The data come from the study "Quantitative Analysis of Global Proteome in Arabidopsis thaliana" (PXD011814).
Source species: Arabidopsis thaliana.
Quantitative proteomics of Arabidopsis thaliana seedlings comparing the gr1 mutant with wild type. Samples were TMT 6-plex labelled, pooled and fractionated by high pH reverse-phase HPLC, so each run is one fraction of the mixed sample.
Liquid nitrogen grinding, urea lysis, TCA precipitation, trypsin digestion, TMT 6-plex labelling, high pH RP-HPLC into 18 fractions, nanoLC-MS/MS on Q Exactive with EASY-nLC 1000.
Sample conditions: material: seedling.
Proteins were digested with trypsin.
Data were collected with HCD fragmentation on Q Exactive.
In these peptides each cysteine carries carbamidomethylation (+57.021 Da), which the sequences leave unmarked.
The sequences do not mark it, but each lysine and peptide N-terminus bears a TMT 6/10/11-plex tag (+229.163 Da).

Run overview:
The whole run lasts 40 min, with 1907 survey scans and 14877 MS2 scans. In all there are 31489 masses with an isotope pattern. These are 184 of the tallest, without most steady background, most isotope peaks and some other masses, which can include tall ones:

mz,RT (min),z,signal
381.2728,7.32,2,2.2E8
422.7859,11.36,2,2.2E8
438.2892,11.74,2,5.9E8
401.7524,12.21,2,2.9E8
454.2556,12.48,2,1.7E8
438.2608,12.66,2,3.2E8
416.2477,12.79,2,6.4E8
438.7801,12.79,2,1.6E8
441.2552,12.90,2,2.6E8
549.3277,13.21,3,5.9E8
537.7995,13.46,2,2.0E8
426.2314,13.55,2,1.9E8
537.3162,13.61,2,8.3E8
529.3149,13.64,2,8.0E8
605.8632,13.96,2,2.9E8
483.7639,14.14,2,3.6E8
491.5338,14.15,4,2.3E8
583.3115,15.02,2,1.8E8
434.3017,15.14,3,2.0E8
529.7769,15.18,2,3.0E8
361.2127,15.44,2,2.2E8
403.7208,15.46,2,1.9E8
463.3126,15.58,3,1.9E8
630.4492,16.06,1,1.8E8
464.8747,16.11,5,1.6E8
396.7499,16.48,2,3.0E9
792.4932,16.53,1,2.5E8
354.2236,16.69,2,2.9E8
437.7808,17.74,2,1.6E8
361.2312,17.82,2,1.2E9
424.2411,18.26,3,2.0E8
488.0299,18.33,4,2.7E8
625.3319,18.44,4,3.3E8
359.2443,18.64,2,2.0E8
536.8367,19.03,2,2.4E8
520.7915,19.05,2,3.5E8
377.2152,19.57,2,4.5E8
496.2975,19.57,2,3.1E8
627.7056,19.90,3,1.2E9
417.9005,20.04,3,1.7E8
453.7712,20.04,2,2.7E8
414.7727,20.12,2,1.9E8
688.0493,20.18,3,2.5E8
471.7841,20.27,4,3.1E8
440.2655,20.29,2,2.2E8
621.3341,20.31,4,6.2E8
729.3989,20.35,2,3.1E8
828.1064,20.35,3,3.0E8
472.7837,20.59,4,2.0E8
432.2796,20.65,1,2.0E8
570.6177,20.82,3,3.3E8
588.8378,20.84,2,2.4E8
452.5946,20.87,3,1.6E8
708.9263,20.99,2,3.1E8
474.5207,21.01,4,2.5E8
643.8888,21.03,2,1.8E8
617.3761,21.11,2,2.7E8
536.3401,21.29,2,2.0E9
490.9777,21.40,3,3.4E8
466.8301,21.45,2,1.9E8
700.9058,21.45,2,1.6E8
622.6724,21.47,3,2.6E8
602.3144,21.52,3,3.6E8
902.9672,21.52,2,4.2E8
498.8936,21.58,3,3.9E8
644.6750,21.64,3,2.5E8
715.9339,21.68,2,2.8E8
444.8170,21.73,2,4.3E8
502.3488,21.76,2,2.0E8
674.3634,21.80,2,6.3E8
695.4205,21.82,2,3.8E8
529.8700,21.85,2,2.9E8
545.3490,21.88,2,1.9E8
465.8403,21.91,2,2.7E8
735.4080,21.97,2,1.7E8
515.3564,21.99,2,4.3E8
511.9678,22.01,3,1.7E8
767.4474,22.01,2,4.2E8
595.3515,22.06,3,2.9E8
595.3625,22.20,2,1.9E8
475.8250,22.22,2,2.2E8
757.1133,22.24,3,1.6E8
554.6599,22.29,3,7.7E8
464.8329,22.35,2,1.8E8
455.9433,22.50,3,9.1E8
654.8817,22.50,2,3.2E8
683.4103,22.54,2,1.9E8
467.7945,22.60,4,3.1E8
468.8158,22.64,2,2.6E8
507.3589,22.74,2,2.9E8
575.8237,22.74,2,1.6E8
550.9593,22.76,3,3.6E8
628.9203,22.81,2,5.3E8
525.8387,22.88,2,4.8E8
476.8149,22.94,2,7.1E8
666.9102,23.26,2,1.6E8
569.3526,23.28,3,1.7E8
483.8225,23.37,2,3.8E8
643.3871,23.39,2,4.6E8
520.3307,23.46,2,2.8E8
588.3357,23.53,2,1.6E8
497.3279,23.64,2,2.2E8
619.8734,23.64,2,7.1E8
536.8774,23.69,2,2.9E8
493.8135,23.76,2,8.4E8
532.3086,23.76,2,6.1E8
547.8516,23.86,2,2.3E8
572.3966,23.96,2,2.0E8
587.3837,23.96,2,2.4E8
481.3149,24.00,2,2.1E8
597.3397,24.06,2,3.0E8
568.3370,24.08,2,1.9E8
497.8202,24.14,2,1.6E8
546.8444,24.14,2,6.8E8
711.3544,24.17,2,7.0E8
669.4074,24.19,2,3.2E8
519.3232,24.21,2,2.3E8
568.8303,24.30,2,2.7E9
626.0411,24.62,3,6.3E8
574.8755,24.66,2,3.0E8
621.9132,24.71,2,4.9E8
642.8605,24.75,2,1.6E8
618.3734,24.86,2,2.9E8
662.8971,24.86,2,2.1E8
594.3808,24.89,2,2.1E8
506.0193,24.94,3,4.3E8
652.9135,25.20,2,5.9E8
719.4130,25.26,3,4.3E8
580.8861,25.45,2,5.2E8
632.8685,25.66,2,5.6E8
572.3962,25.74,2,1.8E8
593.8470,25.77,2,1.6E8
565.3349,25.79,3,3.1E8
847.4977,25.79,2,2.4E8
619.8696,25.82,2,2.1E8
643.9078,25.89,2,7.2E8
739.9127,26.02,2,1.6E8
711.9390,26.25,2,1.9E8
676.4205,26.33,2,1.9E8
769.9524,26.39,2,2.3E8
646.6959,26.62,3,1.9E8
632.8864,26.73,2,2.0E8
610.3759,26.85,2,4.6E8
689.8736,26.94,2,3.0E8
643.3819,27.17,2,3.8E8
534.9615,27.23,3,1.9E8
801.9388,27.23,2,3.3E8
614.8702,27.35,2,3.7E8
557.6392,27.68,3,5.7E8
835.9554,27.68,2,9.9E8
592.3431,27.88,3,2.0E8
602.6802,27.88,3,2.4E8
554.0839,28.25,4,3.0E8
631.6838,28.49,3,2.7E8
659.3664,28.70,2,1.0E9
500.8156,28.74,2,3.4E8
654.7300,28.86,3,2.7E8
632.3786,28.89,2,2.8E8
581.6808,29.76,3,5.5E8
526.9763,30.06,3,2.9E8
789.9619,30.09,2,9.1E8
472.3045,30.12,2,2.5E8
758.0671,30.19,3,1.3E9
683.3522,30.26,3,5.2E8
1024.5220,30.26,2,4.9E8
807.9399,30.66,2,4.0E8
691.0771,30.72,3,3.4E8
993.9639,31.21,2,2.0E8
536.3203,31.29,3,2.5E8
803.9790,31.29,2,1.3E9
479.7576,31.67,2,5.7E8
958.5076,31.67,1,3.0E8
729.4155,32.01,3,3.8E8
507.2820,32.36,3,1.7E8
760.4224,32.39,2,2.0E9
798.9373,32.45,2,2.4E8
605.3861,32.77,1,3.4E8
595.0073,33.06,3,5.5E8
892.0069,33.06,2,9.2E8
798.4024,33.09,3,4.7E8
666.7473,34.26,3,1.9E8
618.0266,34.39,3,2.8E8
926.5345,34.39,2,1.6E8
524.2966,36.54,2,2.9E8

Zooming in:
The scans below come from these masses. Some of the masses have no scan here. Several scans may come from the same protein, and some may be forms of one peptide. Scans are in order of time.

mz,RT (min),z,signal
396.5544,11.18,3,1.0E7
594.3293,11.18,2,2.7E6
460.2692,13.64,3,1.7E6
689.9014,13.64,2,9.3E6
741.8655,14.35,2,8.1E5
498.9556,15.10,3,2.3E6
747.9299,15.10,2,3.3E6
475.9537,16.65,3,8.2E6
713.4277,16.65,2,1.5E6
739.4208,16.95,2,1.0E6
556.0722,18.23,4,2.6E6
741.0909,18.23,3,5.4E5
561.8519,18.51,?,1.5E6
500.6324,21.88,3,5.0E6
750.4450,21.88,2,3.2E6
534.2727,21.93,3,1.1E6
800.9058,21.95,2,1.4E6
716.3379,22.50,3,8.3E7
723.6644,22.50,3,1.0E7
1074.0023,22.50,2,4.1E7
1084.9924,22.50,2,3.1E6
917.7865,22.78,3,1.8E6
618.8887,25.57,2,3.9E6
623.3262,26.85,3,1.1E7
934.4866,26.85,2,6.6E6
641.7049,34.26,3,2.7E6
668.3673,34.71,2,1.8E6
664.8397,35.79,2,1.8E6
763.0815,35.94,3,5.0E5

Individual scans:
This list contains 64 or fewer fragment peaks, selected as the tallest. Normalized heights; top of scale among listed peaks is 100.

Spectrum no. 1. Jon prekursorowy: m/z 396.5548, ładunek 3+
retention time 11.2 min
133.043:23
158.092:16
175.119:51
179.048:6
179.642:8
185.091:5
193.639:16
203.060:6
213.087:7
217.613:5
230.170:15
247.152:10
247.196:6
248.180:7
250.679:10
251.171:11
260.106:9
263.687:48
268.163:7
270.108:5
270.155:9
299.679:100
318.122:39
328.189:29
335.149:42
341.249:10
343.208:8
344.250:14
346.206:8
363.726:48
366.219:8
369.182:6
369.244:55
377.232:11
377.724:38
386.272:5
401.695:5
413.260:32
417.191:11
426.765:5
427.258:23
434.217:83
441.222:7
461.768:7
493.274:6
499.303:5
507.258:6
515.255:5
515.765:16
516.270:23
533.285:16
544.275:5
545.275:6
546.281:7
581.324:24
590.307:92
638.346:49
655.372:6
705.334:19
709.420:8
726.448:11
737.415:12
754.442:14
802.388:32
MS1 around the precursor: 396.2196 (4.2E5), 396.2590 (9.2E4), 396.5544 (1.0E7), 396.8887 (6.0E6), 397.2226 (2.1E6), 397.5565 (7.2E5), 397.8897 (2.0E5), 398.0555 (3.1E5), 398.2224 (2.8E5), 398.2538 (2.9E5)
Peak labels: 175.119: y1 +R, 335.149: y2 +C, 434.217: y3 +V, 217.613: y3++, 533.285: y4 +V, 590.307: y5 +G, 705.334: y6 +D, 802.388: y7 +P, 401.695: y7++, 386.272: b1 +R, 193.639: b1++, 299.679: b3++ +PD, 655.372: b4 +G, 328.189: b4++, 754.442: b5 +V, 377.724: b5++, 427.258: b6++ +V, 158.092: y1-NH3, 318.122: y2-NH3, 417.191: y3-NH3, 581.324: b3-NH3, 638.346: b4-NH3, 737.415: b5-NH3, 726.448: a5, 185.091: int PD-CO, 213.087: int PD, 260.106: int VC, 270.108: int PDG, 133.043: Imm-C(cam), 230.170: cleaved tag
Possible sequences:
- RPDGVVCR - confident
Source protein: Protein LIKE EARLY STARVATION, chloroplastic (LESV, Q5EAH9)

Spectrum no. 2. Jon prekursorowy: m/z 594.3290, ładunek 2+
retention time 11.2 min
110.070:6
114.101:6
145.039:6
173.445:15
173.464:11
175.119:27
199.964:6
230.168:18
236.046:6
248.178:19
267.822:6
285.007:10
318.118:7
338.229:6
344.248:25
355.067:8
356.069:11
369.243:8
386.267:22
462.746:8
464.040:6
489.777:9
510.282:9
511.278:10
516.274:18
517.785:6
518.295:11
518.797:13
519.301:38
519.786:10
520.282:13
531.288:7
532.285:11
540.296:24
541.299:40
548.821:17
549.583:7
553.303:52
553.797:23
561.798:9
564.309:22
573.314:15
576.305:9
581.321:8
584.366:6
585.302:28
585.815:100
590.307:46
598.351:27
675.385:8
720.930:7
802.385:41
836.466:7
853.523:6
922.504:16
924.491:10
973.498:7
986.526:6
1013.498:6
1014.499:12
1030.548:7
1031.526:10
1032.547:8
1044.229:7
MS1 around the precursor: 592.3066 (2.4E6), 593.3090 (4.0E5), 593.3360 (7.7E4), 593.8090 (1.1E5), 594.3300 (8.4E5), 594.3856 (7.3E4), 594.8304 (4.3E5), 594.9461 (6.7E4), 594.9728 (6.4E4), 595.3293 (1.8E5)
The same neutral mass as scan 1, at another charge and at about the same time. Recurring here: scan 1's b1, y1, y5 and y7.
Peak labels: 175.119: y1 +R, 590.307: y5, 802.385: y7 +PD, 386.267: b1 +R, 598.351: b3 +PD, 853.523: b6 +GVV, 318.118: y2-NH3, 581.321: b3-NH3, 585.815: precursor-NH3++, 230.168: cleaved tag
Possible sequences:
- RPDGVVCR - likely
Source protein: Protein LIKE EARLY STARVATION, chloroplastic (LESV, Q5EAH9), if the peptide is right

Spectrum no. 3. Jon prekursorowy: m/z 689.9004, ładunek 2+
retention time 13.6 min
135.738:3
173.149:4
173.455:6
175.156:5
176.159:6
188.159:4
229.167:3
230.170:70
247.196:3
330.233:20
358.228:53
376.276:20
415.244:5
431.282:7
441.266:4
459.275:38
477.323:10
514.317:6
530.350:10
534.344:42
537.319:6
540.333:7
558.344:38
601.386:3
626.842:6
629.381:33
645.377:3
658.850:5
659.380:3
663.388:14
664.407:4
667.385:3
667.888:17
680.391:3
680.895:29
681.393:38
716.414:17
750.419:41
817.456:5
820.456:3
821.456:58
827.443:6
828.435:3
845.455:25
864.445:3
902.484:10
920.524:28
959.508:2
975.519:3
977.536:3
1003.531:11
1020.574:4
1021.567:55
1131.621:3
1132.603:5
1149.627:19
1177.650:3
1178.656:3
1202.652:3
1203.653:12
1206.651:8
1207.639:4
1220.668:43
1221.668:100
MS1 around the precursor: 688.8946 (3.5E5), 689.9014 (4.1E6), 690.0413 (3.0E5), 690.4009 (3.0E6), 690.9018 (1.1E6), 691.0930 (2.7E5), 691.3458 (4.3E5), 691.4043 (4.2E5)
Peak labels: 376.276: y1 +K, 477.323: y2 +T, 534.344: y3 +G, 663.388: y4 +E, 750.419: y5 +S, 821.456: y6 +A, 920.524: y7 +V, 1021.567: y8 +T, 358.228: b1 +Q, 459.275: b2 +T, 558.344: b3 +V, 629.381: b4 +A, 716.414: b5 +S, 845.455: b6 +E, 902.484: b7 +G, 1003.531: b8 +T, 645.377: y4-H2O, 441.266: b2-H2O, 540.333: b3-H2O, 827.443: b6-H2O, 828.435: b6-NH3, 330.233: a1, 431.282: a2, 530.350: a3, 601.386: a4, 817.456: a6, 680.895: precursor-H2O++, 681.393: precursor-NH3++, 230.170: cleaved tag
Possible sequences:
- QTVASEGTK - confident
Source protein: Mitochondrial carnitine/acylcarnitine carrier-like protein (BOU, Q93XM7)

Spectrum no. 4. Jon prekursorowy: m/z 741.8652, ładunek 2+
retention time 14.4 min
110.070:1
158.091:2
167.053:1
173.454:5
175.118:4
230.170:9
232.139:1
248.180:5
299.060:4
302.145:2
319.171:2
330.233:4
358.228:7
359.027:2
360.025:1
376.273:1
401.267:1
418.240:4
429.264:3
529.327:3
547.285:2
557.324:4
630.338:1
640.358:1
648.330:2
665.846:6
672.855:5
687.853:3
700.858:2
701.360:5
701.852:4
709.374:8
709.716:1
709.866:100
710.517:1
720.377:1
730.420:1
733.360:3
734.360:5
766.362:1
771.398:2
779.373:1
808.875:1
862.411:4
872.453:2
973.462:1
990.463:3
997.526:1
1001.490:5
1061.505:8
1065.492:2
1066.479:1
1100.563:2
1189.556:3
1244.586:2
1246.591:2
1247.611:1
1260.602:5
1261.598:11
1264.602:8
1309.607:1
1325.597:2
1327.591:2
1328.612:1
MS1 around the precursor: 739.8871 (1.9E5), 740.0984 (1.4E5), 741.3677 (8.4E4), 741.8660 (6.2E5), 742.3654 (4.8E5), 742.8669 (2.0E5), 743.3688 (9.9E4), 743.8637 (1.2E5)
Peak labels: 175.118: y1 +R, 232.139: y2 +G, 319.171: y3 +S, 418.240: y4 +V, 547.285: y5 +E, 648.330: y6 +T, 779.373: y7 +M, 358.228: b1 +Q, 429.264: b2 +A, 557.324: b3 +Q, 1065.492: b7, 158.091: y1-NH3, 302.145: y3-NH3, 862.411: y8-CH4SO, 990.463: y9-CH4SO, 1061.505: y10-CH4SO, 640.358: b4-CH4SO, 771.398: b5-CH4SO, 872.453: b6-CH4SO, 1001.490: b7-CH4SO, 1100.563: b8-CH4SO, 330.233: a1, 401.267: a2, 529.327: a3, 709.866: precursor-CH4SO++, 733.360: precursor-NH3++, 230.170: cleaved tag
Possible sequences:
- QAQM(+15.99)MTEVSGR - probable
- QAQMM(+15.99)TEVSGR - unlikely
Too few site-determining ions to place the modification firmly.
Source protein: V-type proton ATPase subunit a2 (VHA-a2, Q9SJT7)

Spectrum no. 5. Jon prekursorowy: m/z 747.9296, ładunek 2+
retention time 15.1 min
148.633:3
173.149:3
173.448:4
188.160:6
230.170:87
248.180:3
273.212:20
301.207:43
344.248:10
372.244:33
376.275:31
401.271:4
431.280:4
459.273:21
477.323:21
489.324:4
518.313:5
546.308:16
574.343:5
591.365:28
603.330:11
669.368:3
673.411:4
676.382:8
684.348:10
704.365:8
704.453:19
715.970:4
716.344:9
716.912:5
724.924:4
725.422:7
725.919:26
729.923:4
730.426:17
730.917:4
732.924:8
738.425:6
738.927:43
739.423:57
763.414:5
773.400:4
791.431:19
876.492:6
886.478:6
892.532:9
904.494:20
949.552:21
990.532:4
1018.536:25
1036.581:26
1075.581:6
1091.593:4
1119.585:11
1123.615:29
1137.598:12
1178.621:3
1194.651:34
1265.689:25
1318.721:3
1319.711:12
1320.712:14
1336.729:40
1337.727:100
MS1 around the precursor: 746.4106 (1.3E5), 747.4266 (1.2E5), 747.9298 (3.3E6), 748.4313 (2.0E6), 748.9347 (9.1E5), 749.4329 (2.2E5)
Peak labels: 376.275: y1 +K, 477.323: y2 +T, 591.365: y3 +N, 704.453: y4 +L, 892.532: y6 +TS, 949.552: y7 +G, 1036.581: y8 +S, 1123.615: y9 +S, 1194.651: y10 +A, 301.207: b1 +A, 372.244: b2 +A, 459.273: b3 +S, 546.308: b4 +S, 603.330: b5 +G, 904.494: b8 +TSL, 1018.536: b9 +N, 1119.585: b10 +T, 574.343: y3-NH3, 773.400: b7-H2O, 886.478: b8-H2O, 273.212: a1, 344.248: a2, 431.280: a3, 518.313: a4, 876.492: a8, 1091.593: a10, 738.927: precursor-H2O++, 739.423: precursor-NH3++, 230.170: cleaved tag
Possible sequences:
- AASSGTSLNTK - confident
Source protein: Multiprotein-bridging factor 1a (MBF1A, Q9SJI8) (or a close relative)

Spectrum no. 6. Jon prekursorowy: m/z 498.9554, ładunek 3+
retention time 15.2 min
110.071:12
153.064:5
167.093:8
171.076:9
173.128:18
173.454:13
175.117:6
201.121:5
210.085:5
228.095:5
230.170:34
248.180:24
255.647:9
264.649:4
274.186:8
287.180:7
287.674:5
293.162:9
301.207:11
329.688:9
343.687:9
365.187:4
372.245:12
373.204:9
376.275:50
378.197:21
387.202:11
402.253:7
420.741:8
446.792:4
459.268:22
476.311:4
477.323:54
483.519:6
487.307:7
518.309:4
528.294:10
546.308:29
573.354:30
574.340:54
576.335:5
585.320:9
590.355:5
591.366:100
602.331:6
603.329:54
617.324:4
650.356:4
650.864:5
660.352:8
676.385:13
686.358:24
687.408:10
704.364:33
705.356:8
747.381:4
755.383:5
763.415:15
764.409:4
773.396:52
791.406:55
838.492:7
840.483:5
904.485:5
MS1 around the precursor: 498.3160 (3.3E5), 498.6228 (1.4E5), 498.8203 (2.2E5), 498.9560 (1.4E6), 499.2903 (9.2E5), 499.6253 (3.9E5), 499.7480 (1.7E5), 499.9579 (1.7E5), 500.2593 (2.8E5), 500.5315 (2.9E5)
Same neutral mass as scan 5, at another charge and at about the same time. Recurring here: that scan's b1, b2, b4, b5, b8, y1, y2 and y3.
Peak labels: 376.275: y1 +K, 477.323: y2 +T, 591.366: y3 +N, 301.207: b1 +A, 372.245: b2 +A, 546.308: b4 +SS, 603.329: b5 +G, 791.406: b7 +TS, 904.485: b8 +L, 573.354: y3-H2O, 574.340: y3-NH3, 287.180: y3-H2O++, 287.674: y3-NH3++, 528.294: b4-H2O, 585.320: b5-H2O, 686.358: b6-H2O, 773.396: b7-H2O, 518.309: a4, 763.415: a7, 173.128: int SL-CO, 201.121: int SL, 230.170: cleaved tag
Possible sequences:
- AASSGTSLNTK - confident
Source protein: Multiprotein-bridging factor 1a (MBF1A, Q9SJI8) (or a close relative)

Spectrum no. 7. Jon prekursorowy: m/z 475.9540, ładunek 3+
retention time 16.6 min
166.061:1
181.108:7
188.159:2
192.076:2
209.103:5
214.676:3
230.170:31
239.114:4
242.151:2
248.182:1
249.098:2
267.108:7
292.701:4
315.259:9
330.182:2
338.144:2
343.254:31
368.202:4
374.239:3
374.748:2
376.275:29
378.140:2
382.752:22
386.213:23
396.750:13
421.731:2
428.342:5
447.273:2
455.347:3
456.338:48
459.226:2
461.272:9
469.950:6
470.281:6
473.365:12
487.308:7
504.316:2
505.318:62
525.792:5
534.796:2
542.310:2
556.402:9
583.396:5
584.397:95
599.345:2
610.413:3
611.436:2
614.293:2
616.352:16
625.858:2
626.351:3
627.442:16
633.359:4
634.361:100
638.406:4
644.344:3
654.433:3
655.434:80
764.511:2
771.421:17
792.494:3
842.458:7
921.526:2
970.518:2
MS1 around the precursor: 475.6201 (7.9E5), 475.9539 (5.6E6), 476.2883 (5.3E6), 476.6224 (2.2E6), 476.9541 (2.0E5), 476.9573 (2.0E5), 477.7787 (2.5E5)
Peak labels: 376.275: y1 +K, 505.318: y2 +E, 634.361: y3 +E, 771.421: y4 +H, 386.213: y4++, 842.458: y5 +A, 421.731: y5++, 970.518: y6 +Q, 343.254: b1 +L, 456.338: b2 +I, 584.397: b3 +Q, 655.434: b4 +A, 792.494: b5 +H, 396.750: b5++, 461.272: b6++ +E, 525.792: b7++ +E, 487.308: y2-H2O, 616.352: y3-H2O, 638.406: b4-NH3, 315.259: a1, 428.342: a2, 556.402: a3, 627.442: a4, 469.950: precursor-H2O+++, 470.281: precursor-NH3+++, 181.108: int AH-CO, 209.103: int AH, 239.114: int HE-CO, 242.151: int IQ, 249.098: int HE-H2O, 267.108: int HE, 338.144: int AHE, 230.170: cleaved tag
Possible sequences:
- LIQAHEEK - confident
Source protein: Non-canonical heme oxygenase HOZ, chloroplastic (HOZ, Q8LDU1)

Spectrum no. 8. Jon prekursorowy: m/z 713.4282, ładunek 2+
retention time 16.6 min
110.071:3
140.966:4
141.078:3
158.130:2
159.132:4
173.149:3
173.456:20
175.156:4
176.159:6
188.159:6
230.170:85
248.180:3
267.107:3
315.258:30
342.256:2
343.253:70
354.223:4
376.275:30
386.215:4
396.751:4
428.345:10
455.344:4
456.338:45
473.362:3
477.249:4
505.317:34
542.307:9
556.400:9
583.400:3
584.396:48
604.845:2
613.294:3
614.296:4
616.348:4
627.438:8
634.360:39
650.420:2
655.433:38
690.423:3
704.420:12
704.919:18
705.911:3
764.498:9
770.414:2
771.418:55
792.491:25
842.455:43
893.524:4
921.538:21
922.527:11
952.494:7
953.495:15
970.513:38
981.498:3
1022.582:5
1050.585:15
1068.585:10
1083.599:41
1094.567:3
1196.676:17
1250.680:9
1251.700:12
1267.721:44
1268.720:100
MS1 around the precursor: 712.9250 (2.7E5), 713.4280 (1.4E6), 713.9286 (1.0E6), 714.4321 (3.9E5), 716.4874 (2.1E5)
The same neutral mass as scan 7, at another charge and at about the same time. The peaks in common include scan 7's b5++, y1, y2, y3, y4, y4++, y5 and y6.
Peak labels: 376.275: y1 +K, 505.317: y2 +E, 634.360: y3 +E, 771.418: y4 +H, 386.215: y4++, 842.455: y5 +A, 970.513: y6 +Q, 1083.599: y7 +I, 542.307: y7++, 343.253: b1 +L, 456.338: b2 +I, 584.396: b3 +Q, 655.433: b4 +A, 792.491: b5 +H, 396.751: b5++, 921.538: b6 +E, 1050.585: b7 +E, 616.348: y3-H2O, 953.495: y6-NH3, 477.249: y6-NH3++, 315.258: a1, 428.345: a2, 556.400: a3, 627.438: a4, 764.498: a5, 1022.582: a7, 704.420: precursor-H2O++, 704.919: precursor-NH3++, 267.107: int HE, 110.071: Imm-H, 230.170: cleaved tag
Possible sequences:
- LIQAHEEK - confident
Source protein: Non-canonical heme oxygenase HOZ, chloroplastic (HOZ, Q8LDU1)

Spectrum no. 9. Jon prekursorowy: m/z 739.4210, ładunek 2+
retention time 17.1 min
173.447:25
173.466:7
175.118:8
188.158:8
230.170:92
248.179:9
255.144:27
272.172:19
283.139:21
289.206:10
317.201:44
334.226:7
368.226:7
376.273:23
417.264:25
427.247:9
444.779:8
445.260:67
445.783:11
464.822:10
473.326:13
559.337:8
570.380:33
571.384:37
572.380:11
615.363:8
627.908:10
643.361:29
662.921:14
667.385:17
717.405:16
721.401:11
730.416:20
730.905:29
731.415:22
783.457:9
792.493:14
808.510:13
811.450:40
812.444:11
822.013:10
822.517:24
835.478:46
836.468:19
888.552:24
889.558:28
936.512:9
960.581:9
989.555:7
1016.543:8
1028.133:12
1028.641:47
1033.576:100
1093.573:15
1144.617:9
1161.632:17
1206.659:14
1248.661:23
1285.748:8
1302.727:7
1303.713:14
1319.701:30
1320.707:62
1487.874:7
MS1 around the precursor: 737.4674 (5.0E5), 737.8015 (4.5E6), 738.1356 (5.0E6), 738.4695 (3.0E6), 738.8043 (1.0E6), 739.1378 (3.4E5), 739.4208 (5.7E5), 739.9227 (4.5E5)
Peak labels: 175.118: y1 +R, 272.172: y2 +P, 667.385: y6, 835.478: y8 +PA, 936.512: y9 +T, 1033.576: y10 +P, 1161.632: y11 +Q, 317.201: b1 +S, 445.260: b2 +Q, 643.361: b4 +PT, 811.450: b6 +PA, 1093.573: b9 +PGQ, 1206.659: b10 +L, 1303.713: b11 +P, 255.144: y2-NH3, 368.226: y3-NH3, 721.401: y7-NH3, 1016.543: y10-NH3, 1144.617: y11-NH3, 427.247: b2-H2O, 289.206: a1, 417.264: a2, 615.363: a4, 783.457: a6, 730.416: precursor-H2O++, 730.905: precursor-NH3++, 283.139: int PGQ, 230.170: cleaved tag
Possible sequences:
- SQPTPAPGQLPR - confident
Source protein: Mitochondrial carnitine/acylcarnitine carrier-like protein (BOU, Q93XM7)

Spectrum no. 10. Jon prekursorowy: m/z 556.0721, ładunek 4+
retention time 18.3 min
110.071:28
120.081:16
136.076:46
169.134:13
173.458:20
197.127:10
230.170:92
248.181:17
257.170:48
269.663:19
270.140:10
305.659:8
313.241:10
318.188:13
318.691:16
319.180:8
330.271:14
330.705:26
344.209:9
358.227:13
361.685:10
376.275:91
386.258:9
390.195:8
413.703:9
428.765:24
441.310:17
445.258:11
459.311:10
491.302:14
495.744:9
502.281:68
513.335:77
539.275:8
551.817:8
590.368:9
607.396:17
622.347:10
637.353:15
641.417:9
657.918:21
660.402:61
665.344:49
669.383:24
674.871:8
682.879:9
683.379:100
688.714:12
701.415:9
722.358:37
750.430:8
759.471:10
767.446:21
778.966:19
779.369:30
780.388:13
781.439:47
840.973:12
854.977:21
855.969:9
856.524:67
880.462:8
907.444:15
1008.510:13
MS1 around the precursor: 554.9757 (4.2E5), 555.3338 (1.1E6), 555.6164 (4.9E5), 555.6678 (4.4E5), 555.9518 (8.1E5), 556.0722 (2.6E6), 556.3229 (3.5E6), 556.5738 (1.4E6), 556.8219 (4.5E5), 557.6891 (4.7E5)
Peak labels: 376.275: y1 +K, 513.335: y2 +H, 257.170: y2++, 660.402: y3 +F, 330.705: y3++, 759.471: y4 +V, 856.524: y5 +P, 428.765: y5++, 607.396: y6++ +K, 657.918: y7++ +T, 778.966: y10++ +GGQ, 358.227: b1 +Q, 445.258: b2 +S, 502.281: b3 +G, 665.344: b4 +Y, 722.358: b5 +G, 907.444: b7 +GQ, 683.379: b9++ +TK, 781.439: b11++ +PV, 854.977: b12++ +F, 674.871: b9-NH3++, 637.353: a4, 551.817: precursor-NH3++++, 169.134: int PV-CO, 197.127: int PV, 459.311: int TK, 110.071: Imm-H, 120.081: Imm-F, 136.076: Imm-Y, 230.170: cleaved tag
Possible sequences:
- QSGYGGQTKPVFHK - confident
Source protein: Large ribosomal subunit protein eL42z/eL42y (RPL36AA, O23290)

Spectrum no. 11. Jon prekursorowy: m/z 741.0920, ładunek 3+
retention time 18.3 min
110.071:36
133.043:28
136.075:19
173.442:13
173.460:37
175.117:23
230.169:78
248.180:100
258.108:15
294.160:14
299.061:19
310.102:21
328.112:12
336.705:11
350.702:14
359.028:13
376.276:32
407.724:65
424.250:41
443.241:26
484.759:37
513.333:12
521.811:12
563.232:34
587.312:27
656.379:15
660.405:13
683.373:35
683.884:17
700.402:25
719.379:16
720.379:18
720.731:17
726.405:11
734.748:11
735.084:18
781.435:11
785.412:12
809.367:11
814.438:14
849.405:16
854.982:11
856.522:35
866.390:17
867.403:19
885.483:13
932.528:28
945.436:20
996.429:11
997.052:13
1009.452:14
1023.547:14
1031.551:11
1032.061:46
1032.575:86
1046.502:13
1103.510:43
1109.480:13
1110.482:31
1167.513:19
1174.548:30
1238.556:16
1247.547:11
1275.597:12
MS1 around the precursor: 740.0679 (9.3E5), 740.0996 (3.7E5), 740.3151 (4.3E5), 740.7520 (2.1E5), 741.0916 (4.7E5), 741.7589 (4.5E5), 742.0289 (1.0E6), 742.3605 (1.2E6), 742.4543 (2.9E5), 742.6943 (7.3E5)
The same neutral mass as scan 10, at another charge and at about the same time. The peaks in common include that scan's b9++, b11++, b12++, y1, y2, y3 and y5.
Peak labels: 376.276: y1 +K, 513.333: y2 +H, 660.405: y3 +F, 856.522: y5 +PV, 932.528: y13++, 683.373: b9++, 781.435: b11++ +PV, 854.982: b12++ +F, 735.084: precursor-H2O+++, 110.071: Imm-H, 136.075: Imm-Y, 230.169: cleaved tag
Possible sequences:
- QSGYGGQTKPVFHK - probable
Source protein: Large ribosomal subunit protein eL42z/eL42y (RPL36AA, O23290)

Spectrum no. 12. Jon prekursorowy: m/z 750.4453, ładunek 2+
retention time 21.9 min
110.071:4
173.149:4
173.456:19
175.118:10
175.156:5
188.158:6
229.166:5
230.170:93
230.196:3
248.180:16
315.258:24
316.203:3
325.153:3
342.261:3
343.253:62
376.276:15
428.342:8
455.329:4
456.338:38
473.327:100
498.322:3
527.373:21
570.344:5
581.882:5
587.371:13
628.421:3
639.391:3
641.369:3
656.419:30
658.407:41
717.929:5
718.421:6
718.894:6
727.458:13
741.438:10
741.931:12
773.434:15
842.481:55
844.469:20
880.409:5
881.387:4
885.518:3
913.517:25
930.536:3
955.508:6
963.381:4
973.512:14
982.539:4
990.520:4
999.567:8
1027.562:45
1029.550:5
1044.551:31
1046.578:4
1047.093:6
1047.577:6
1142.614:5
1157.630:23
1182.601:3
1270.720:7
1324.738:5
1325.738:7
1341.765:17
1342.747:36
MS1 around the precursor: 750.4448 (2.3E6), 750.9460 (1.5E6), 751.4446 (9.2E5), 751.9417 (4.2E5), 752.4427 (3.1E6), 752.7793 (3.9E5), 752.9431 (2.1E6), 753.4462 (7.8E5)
Peak labels: 376.276: y1 +K, 473.327: y2 +P, 587.371: y3 +N, 658.407: y4 +A, 773.434: y5 +D, 844.469: y6 +A, 973.512: y7 +E, 1044.551: y8 +A, 1157.630: y9 +I, 343.253: b1 +L, 456.338: b2 +I, 527.373: b3 +A, 656.419: b4 +E, 727.458: b5 +A, 842.481: b6 +D, 913.517: b7 +A, 1027.562: b8 +N, 570.344: y3-NH3, 955.508: y7-H2O, 315.258: a1, 428.342: a2, 628.421: a4, 885.518: a7, 999.567: a8, 741.438: precursor-H2O++, 741.931: precursor-NH3++, 230.170: cleaved tag
Possible sequences:
- LIAEADANPK - confident
Source protein: hypothetical protein (AT9943_LOCUS22042, A0A7G2FK42)

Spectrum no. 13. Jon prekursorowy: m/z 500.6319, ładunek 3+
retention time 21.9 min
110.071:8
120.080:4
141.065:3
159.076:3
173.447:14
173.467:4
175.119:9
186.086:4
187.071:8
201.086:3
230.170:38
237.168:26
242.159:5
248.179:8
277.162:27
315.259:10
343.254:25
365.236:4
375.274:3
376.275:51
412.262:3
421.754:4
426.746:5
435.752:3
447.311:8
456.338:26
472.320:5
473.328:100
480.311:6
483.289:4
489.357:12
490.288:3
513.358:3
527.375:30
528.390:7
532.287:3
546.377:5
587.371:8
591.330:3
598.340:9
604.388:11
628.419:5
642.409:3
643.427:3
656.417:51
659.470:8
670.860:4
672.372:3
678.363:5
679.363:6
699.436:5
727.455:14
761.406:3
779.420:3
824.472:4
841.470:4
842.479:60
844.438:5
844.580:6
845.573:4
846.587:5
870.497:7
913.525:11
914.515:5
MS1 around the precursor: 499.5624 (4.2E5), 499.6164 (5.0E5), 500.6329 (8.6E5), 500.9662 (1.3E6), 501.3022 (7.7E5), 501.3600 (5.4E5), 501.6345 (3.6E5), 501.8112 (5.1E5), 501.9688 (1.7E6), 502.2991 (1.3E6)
The same neutral mass as scan 12, in a different charge state and at about the same time. The peaks in common include that scan's b3, b4, b5, b6, b7, y1, y2 and y3.
Peak labels: 376.275: y1 +K, 473.328: y2 +P, 237.168: y2++, 587.371: y3 +N, 343.254: b1 +L, 456.338: b2 +I, 527.375: b3 +A, 656.417: b4 +E, 727.455: b5 +A, 842.479: b6 +D, 913.525: b7 +A, 824.472: b6-H2O, 315.259: a1, 628.419: a4, 159.076: int AD-CO, 186.086: int AN, 187.071: int AD, 201.086: int AE, 230.170: cleaved tag
Possible sequences:
- LIAEADANPK - confident
Source protein: hypothetical protein (AT9943_LOCUS22042, A0A7G2FK42)

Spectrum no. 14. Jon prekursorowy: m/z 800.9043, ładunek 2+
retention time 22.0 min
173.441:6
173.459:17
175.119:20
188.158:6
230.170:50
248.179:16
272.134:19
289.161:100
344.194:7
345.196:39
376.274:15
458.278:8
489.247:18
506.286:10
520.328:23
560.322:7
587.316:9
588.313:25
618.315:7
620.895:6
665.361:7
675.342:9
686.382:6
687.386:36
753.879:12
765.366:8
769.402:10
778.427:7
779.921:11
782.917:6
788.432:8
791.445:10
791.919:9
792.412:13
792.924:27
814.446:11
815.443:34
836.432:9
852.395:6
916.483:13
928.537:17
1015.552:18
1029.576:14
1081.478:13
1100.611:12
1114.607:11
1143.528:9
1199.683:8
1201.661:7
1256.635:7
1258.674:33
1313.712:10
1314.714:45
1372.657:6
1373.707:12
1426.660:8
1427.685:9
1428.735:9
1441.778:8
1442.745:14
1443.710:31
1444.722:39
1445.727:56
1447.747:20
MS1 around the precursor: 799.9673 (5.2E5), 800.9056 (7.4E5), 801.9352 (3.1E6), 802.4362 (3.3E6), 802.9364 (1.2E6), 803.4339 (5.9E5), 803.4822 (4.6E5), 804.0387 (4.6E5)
Peak labels: 376.274: y1 +K, 520.328: y3 +GS, 836.432: y6 +SND, 1143.528: y8 +CF, 1256.635: y9 +I, 345.196: b1 +D, 458.278: b2 +I, 618.315: b3 +C, 765.366: b4 +F, 852.395: b5 +S, 1081.478: b7 +ND, 230.170: cleaved tag
Possible sequences:
- DICFSNDGSK - probable
Source protein: Pre-mRNA-processing factor 17 (Q9XIJ3)

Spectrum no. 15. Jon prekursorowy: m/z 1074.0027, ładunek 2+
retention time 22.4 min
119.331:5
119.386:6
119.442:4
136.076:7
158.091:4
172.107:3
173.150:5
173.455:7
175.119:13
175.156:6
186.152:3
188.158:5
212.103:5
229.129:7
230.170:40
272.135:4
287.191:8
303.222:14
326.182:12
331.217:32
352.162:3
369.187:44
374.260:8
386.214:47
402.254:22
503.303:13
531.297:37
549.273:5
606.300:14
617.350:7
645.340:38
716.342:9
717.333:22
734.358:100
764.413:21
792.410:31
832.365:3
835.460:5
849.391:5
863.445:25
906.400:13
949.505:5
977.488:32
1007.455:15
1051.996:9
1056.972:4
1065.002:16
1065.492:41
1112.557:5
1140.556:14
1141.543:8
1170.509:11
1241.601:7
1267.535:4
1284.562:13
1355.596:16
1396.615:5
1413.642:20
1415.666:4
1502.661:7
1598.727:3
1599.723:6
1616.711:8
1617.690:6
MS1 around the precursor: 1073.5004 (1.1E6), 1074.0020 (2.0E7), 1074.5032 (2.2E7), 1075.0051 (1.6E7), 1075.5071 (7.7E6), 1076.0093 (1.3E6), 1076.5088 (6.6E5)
Peak labels: 175.119: y1 +R, 386.214: y4 +PGG, 549.273: y5 +Y, 606.300: y6 +G, 734.358: y7 +Q, 849.391: y8 +D, 906.400: y9 +G, 1007.455: y10 +T, 1170.509: y11 +Y, 1284.562: y12 +N, 1355.596: y13 +A, 1502.661: y14 +F, 1616.711: y15 +N, 331.217: b1 +T, 402.254: b2 +A, 531.297: b3 +E, 645.340: b4 +N, 792.410: b5 +F, 863.445: b6 +A, 977.488: b7 +N, 1140.556: b8 +Y, 1241.601: b9 +T, 1413.642: b11 +GD, 1598.727: b13 +QG, 158.091: y1-NH3, 272.135: y3-NH3, 369.187: y4-NH3, 717.333: y7-NH3, 832.365: y8-NH3, 1267.535: y12-NH3, 1396.615: b11-NH3, 303.222: a1, 374.260: a2, 503.303: a3, 764.413: a5, 1112.557: a8, 1065.002: precursor-H2O++, 1065.492: precursor-NH3++, 212.103: int PGG, 136.076: Imm-Y, 230.170: cleaved tag
Possible sequences:
- TAENFANYTGDQGYPGGR - confident
Source protein: Chlorophyll a-b binding protein, chloroplastic (AN1_LOCUS1714, A0A654EA44)

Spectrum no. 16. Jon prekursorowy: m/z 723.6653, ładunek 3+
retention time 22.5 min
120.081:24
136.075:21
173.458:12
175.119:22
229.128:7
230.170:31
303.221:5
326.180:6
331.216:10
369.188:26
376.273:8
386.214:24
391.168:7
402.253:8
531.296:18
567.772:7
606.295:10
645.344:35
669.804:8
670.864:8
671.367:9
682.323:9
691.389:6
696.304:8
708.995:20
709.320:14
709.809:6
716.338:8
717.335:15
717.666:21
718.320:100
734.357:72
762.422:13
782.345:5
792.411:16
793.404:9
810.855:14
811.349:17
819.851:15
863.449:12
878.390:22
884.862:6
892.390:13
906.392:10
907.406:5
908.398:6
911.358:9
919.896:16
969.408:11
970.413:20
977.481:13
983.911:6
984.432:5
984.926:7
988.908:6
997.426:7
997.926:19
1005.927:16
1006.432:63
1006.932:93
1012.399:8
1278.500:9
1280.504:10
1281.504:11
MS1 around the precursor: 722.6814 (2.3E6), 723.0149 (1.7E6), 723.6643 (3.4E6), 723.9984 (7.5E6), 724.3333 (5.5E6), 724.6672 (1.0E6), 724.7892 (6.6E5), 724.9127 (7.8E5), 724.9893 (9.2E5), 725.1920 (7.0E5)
Relative to scan 15, this peptide measures about 21.98 Da heavier. The peaks in common include that scan's b4, b5, b6, b7, y1, y4, y6 and y7.
Peak labels: 175.119: y1 +R, 386.214: y4 +PGG, 606.295: y6 +GY, 734.357: y7 +Q, 819.851: y15++, 919.896: y17++ +AE, 331.216: b1 +T, 402.253: b2 +A, 531.296: b3 +E, 645.344: b4 +N, 792.411: b5 +F, 863.449: b6 +A, 977.481: b7 +N, 369.188: y4-NH3, 717.335: y7-NH3, 911.358: y9-NH3, 1012.399: y10-NH3, 810.855: y15-H2O++, 811.349: y15-NH3++, 303.221: a1, 717.666: precursor-H2O+++, 120.081: Imm-F, 136.075: Imm-Y, 230.170: cleaved tag
Possible sequences:
- TAENFANYTGDQGYPGGR plus a sodium ion in place of a proton (+21.982 Da), site not determined - probable
Source protein: Chlorophyll a-b binding protein, chloroplastic (AN1_LOCUS1714, A0A654EA44)

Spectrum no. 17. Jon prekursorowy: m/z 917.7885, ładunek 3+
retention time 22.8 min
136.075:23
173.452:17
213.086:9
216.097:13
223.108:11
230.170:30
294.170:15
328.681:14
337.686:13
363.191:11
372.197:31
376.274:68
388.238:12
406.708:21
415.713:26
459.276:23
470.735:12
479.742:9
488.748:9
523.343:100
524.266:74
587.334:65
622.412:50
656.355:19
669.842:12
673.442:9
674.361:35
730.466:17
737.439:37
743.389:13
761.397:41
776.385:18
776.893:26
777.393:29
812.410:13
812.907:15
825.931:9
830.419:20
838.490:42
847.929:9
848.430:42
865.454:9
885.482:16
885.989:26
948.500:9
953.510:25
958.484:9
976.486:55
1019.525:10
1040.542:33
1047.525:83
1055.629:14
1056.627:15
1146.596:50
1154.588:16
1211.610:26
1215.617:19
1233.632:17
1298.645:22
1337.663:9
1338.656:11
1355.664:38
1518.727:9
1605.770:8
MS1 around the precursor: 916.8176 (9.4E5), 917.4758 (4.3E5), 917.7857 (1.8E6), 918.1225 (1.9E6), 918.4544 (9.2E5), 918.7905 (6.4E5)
Peak labels: 376.274: y1 +K, 523.343: y2 +F, 622.412: y3 +V, 737.439: y4 +D, 838.490: y5 +T, 953.510: y6 +D, 1040.542: y7 +S, 1154.588: y8 +N, 1211.610: y9 +G, 1298.645: y10 +S, 1355.664: y11 +G, 1518.727: y12 +Y, 1605.770: y13 +S, 388.238: b2 +SA, 459.276: b3 +A, 587.334: b4 +Q, 674.361: b5 +S, 761.397: b6 +S, 848.430: b7 +S, 976.486: b8 +Q, 1047.525: b9 +A, 1146.596: b10 +V, 1233.632: b11 +S, 1337.663: y11-H2O, 656.355: b5-H2O, 743.389: b6-H2O, 830.419: b7-H2O, 958.484: b8-H2O, 1215.617: b11-H2O, 948.500: a8, 1019.525: a9, 216.097: int QS, 136.075: Imm-Y, 230.170: cleaved tag, 1338.656: y11-H2O iso1
Possible sequences:
- SAAQSSSQAVSYGSGNSDTDVFK - confident
Source protein: Non-canonical heme oxygenase HOZ, chloroplastic (HOZ, Q8LDU1)

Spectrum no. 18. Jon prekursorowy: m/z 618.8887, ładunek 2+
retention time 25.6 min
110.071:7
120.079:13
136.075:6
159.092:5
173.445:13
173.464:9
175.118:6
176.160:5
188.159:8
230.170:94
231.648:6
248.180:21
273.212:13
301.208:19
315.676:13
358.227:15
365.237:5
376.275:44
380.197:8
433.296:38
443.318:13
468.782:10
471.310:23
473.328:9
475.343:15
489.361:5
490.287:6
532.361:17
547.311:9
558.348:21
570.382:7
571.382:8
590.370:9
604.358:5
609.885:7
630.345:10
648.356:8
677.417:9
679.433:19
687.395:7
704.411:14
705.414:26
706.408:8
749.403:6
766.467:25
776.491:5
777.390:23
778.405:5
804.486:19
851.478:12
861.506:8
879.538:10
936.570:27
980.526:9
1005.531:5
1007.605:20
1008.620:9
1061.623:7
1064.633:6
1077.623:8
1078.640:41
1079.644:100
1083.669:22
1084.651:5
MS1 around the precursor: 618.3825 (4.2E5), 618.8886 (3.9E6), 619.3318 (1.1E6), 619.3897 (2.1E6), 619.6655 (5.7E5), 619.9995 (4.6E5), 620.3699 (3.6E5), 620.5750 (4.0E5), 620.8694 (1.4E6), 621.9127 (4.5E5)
Peak labels: 376.275: y1 +K, 433.296: y2 +G, 532.361: y3 +V, 679.433: y4 +F, 766.467: y5 +S, 879.538: y6 +L, 936.570: y7 +G, 468.782: y7++, 301.208: b1 +A, 358.227: b2 +G, 471.310: b3 +L, 558.348: b4 +S, 705.414: b5 +F, 804.486: b6 +V, 861.506: b7 +G, 687.395: b5-H2O, 273.212: a1, 443.318: a3, 677.417: a5, 776.491: a6, 609.885: precursor-H2O++, 120.079: Imm-F, 230.170: cleaved tag
Possible sequences:
- AGLSFVGK - confident
Source protein: CTP synthase (C24_LOCUS12424, A0A5S9XBQ0)

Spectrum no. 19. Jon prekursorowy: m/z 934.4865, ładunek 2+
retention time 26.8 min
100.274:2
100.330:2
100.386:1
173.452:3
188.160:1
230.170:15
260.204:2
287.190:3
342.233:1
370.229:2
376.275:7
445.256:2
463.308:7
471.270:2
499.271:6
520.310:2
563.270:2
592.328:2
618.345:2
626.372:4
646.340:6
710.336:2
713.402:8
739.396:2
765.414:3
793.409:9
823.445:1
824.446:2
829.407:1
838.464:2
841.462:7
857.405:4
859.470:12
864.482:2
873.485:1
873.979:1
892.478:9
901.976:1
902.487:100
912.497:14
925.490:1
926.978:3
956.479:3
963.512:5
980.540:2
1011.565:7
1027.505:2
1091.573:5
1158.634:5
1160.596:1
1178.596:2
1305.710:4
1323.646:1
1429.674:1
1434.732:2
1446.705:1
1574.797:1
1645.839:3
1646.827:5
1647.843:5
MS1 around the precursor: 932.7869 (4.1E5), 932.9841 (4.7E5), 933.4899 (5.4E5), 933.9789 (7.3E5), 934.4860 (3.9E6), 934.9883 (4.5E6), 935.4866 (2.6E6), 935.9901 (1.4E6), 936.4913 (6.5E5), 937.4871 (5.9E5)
Peak labels: 376.275: y1 +K, 463.308: y2 +S, 626.372: y3 +Y, 713.402: y4 +S, 841.462: y5 +Q, 912.497: y6 +A, 1011.565: y7 +V, 1158.634: y8 +F, 1305.710: y9 +F, 1434.732: y10 +E, 287.190: b1 +G, 563.270: b3 +M(+15.99)E, 710.336: b4 +F, 857.405: b5 +F, 956.479: b6 +V, 1027.505: b7 +A, 823.445: y5-H2O, 370.229: b2-CH4SO, 499.271: b3-CH4SO, 646.340: b4-CH4SO, 793.409: b5-CH4SO, 892.478: b6-CH4SO, 963.512: b7-CH4SO, 1091.573: b8-CH4SO, 1178.596: b9-CH4SO, 829.407: a5, 902.487: precursor-CH4SO++, 925.490: precursor-H2O++, 230.170: cleaved tag
Possible sequences:
- GM(+15.99)EFFVAQSYSK - confident
Source protein: Aspartate aminotransferase, chloroplastic (ASP5, P46248)

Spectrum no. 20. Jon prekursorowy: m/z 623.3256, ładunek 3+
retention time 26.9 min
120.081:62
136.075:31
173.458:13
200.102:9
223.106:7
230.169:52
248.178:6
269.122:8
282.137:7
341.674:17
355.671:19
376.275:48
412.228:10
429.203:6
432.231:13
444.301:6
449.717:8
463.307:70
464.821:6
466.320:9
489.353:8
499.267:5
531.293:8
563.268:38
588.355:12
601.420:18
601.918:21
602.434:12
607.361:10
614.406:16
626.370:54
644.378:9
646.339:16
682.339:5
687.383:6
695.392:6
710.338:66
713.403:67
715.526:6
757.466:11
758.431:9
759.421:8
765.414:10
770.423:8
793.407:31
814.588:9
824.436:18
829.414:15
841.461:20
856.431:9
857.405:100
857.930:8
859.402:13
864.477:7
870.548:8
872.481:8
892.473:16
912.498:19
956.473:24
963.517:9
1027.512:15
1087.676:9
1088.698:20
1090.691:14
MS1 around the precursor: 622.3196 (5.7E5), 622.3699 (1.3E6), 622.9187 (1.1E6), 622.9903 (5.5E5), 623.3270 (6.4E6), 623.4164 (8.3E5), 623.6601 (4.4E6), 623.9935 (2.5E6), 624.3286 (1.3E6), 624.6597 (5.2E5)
The same neutral mass as scan 19, at another charge and at about the same time. Shared peaks include that scan's b6, b7, y1, y2, y3, y4, y5 and y6.
Peak labels: 376.275: y1 +K, 463.307: y2 +S, 626.370: y3 +Y, 713.403: y4 +S, 841.461: y5 +Q, 912.498: y6 +A, 563.268: b3 +GM(+15.99)E, 710.338: b4 +F, 857.405: b5 +F, 956.473: b6 +V, 1027.512: b7 +A, 695.392: y4-H2O, 824.436: y5-NH3, 412.228: y5-H2O++, 499.267: b3-CH4SO, 646.339: b4-CH4SO, 793.407: b5-CH4SO, 892.473: b6-CH4SO, 963.517: b7-CH4SO, 682.339: a4, 829.414: a5, 200.102: int AQ, 120.081: Imm-F, 136.075: Imm-Y, 230.169: cleaved tag
Possible sequences:
- GM(+15.99)EFFVAQSYSK - confident
Source protein: Aspartate aminotransferase, chloroplastic (ASP5, P46248)

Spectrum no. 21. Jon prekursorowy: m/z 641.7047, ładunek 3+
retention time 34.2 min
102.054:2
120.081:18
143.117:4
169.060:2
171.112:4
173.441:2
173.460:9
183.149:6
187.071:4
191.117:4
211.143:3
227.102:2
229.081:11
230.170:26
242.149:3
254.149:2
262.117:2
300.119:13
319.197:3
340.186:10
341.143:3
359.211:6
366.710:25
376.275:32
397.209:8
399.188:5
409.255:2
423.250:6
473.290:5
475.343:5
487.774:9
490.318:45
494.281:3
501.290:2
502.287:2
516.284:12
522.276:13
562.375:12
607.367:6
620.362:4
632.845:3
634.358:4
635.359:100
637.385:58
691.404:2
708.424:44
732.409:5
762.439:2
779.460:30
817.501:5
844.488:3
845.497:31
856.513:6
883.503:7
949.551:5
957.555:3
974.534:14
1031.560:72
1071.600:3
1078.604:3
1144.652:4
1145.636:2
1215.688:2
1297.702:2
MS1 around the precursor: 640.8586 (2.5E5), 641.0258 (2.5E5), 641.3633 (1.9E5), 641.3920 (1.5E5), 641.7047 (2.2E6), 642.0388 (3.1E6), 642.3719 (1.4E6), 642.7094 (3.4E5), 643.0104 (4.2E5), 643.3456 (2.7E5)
Peak labels: 376.275: y1 +K, 490.318: y2 +N, 637.385: y3 +F, 319.197: y3++, 708.424: y4 +A, 779.460: y5 +A, 1078.604: y8 +EGL, 359.211: b1 +E, 522.276: b2 +Y, 635.359: b3 +L, 732.409: b4 +P, 845.497: b5 +I, 974.534: b6 +E, 1031.560: b7 +G, 1144.652: b8 +L, 1215.688: b9 +A, 473.290: y2-NH3, 620.362: y3-NH3, 691.404: y4-NH3, 762.439: y5-NH3, 494.281: a2, 607.367: a3, 817.501: a5, 143.117: int GL-CO, 169.060: int EG-H2O, 171.112: int GL, 183.149: int LP-CO, 187.071: int EG, 211.143: int LP, 242.149: int GLA, 262.117: int FN, 340.186: int PIE, 397.209: int PIEG, 102.054: Imm-E, 120.081: Imm-F, 230.170: cleaved tag
Possible sequences:
- EYLPIEGLAAFNK - confident
Source protein: Aspartate aminotransferase, chloroplastic (ASP5, P46248)

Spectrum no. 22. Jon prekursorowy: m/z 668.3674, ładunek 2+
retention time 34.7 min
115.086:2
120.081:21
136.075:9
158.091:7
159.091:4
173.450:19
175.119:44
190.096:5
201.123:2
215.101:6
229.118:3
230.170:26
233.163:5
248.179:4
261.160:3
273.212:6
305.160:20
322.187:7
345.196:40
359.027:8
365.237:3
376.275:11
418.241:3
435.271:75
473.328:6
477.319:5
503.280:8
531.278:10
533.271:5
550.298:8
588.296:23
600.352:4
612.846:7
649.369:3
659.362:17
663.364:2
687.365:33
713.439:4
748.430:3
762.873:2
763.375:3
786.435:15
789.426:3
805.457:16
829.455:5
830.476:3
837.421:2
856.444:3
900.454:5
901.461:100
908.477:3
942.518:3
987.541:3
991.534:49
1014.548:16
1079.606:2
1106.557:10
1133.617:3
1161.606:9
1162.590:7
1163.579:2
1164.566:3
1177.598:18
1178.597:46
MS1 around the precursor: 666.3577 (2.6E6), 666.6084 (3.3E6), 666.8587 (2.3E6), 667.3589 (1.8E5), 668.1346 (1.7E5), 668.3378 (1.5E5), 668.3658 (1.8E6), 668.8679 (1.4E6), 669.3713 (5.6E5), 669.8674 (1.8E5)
Peak labels: 175.119: y1 +R, 322.187: y2 +F, 435.271: y3 +L, 550.298: y4 +D, 649.369: y5 +V, 748.430: y6 +V, 805.457: y7 +G, 991.534: y8 +W, 345.196: b1 +D, 531.278: b2 +W, 588.296: b3 +G, 687.365: b4 +V, 786.435: b5 +V, 901.461: b6 +D, 1014.548: b7 +L, 1161.606: b8 +F, 158.091: y1-NH3, 305.160: y2-NH3, 418.241: y3-NH3, 533.271: y4-NH3, 503.280: a2, 1133.617: a8, 659.362: precursor-H2O++, 201.123: int DL-CO, 215.101: int VD, 229.118: int DL, 233.163: int LF-CO, 261.160: int LF, 120.081: Imm-F, 159.091: Imm-W, 230.170: cleaved tag
Possible sequences:
- DWGVVDLFR - confident
Source protein: Mini-chromosome maintenance complex-binding protein (ETG1, Q501D5)

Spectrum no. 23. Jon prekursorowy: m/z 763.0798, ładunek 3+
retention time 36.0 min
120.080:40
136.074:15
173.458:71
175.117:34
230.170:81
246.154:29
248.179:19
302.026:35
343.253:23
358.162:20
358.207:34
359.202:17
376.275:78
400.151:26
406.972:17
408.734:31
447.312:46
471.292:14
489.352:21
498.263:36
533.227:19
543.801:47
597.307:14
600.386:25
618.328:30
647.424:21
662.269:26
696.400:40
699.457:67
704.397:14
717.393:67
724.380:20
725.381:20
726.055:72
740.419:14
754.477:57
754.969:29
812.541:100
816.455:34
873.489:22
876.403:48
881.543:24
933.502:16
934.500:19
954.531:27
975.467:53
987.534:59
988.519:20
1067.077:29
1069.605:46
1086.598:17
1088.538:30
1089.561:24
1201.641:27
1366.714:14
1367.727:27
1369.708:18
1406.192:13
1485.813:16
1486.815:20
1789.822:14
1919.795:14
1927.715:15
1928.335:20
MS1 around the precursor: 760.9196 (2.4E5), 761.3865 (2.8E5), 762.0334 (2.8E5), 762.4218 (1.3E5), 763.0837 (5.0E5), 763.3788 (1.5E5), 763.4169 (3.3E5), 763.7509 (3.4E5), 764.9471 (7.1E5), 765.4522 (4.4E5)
Peak labels: 175.117: y1 +R, 246.154: y2 +A, 533.227: y5 +GDD, 662.269: y6 +E, 876.403: y8 +TI, 975.467: y9 +V, 1088.538: y10 +L, 1201.641: y11 +L, 618.328: b4, 717.393: b5 +V, 816.455: b6 +V, 873.489: b7 +G, 987.534: b8 +N, 1086.598: b9 +V, 230.170: cleaved tag
Possible sequences:
- TTADVVGNVLLVTIEGDDAR - confident
Source protein: hypothetical protein (AT9943_LOCUS22042, A0A7G2FK42)

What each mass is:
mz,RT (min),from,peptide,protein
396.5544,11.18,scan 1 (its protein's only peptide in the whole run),RPDGVVCR,LESV (rests on one peptide)
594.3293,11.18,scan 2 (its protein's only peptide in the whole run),RPDGVVCR (uncertain),"LESV, if the peptide is right (rests on one peptide)"
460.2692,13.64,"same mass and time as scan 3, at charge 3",QTVASEGTK,BOU
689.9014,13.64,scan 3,QTVASEGTK,BOU
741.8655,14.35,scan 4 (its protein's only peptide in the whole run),QAQM(+15.99)MTEVSGR (site uncertain),VHA-a2 (rests on one peptide)
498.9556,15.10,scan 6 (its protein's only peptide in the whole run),AASSGTSLNTK,MBF1A (or a close relative) (rests on one peptide)
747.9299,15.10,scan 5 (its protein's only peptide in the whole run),AASSGTSLNTK,MBF1A (or a close relative) (rests on one peptide)
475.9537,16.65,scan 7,LIQAHEEK,HOZ
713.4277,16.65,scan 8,LIQAHEEK,HOZ
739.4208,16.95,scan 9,SQPTPAPGQLPR,BOU
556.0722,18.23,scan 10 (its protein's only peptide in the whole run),QSGYGGQTKPVFHK,RPL36AA (rests on one peptide)
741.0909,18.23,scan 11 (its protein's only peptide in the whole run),QSGYGGQTKPVFHK,RPL36AA (rests on one peptide)
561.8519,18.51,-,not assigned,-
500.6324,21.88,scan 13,LIAEADANPK,hypothetical protein (A0A7G2FK42)
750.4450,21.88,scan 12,LIAEADANPK,hypothetical protein (A0A7G2FK42)
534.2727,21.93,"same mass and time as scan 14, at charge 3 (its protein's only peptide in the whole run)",DICFSNDGSK,Pre-mRNA-processing factor 17 (Q9XIJ3) (rests on one peptide)
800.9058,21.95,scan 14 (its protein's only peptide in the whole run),DICFSNDGSK,Pre-mRNA-processing factor 17 (Q9XIJ3) (rests on one peptide)
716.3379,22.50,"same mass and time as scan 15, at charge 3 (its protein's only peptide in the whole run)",TAENFANYTGDQGYPGGR,"Chlorophyll a-b binding protein, chloroplastic (A0A654EA44) (rests on one peptide)"
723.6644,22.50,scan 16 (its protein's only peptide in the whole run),TAENFANYTGDQGYPGGR with a sodium ion in place of a proton (+21.982 Da); the site is not settled,"Chlorophyll a-b binding protein, chloroplastic (A0A654EA44) (rests on one peptide)"
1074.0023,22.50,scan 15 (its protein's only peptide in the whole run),TAENFANYTGDQGYPGGR,"Chlorophyll a-b binding protein, chloroplastic (A0A654EA44) (rests on one peptide)"
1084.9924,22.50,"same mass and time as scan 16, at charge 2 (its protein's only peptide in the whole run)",TAENFANYTGDQGYPGGR with a sodium ion in place of a proton (+21.982 Da) (unlocalised),"Chlorophyll a-b binding protein, chloroplastic (A0A654EA44) (rests on one peptide)"
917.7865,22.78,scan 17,SAAQSSSQAVSYGSGNSDTDVFK,HOZ
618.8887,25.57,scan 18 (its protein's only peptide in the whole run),AGLSFVGK,CTP synthase (A0A5S9XBQ0) (rests on one peptide)
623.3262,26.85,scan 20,GM(+15.99)EFFVAQSYSK,ASP5
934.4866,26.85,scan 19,GM(+15.99)EFFVAQSYSK,ASP5
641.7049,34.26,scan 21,EYLPIEGLAAFNK,ASP5
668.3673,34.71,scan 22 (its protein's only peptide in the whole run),DWGVVDLFR,ETG1 (rests on one peptide)
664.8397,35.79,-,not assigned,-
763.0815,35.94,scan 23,TTADVVGNVLLVTIEGDDAR,hypothetical protein (A0A7G2FK42)

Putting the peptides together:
- Scans 3 and 9: 2 peptides of Mitochondrial carnitine/acylcarnitine carrier-like protein (BOU, Q93XM7). These scans cover residues 34-45 and 55-63 of its 300 residues.
- Scans 7, 8 and 17: 2 peptides of Non-canonical heme oxygenase HOZ, chloroplastic (HOZ, Q8LDU1). These scans cover residues 47-77 of its 321 residues.
- Scans 12, 13 and 23: 2 peptides of hypothetical protein (AT9943_LOCUS22042, A0A7G2FK42). These scans cover residues 104-123 and 556-565 of its 1183 residues.
- Scans 19, 20 and 21: 2 peptides of Aspartate aminotransferase, chloroplastic (ASP5, P46248). These scans cover residues 115-127 and 287-298 of its 453 residues.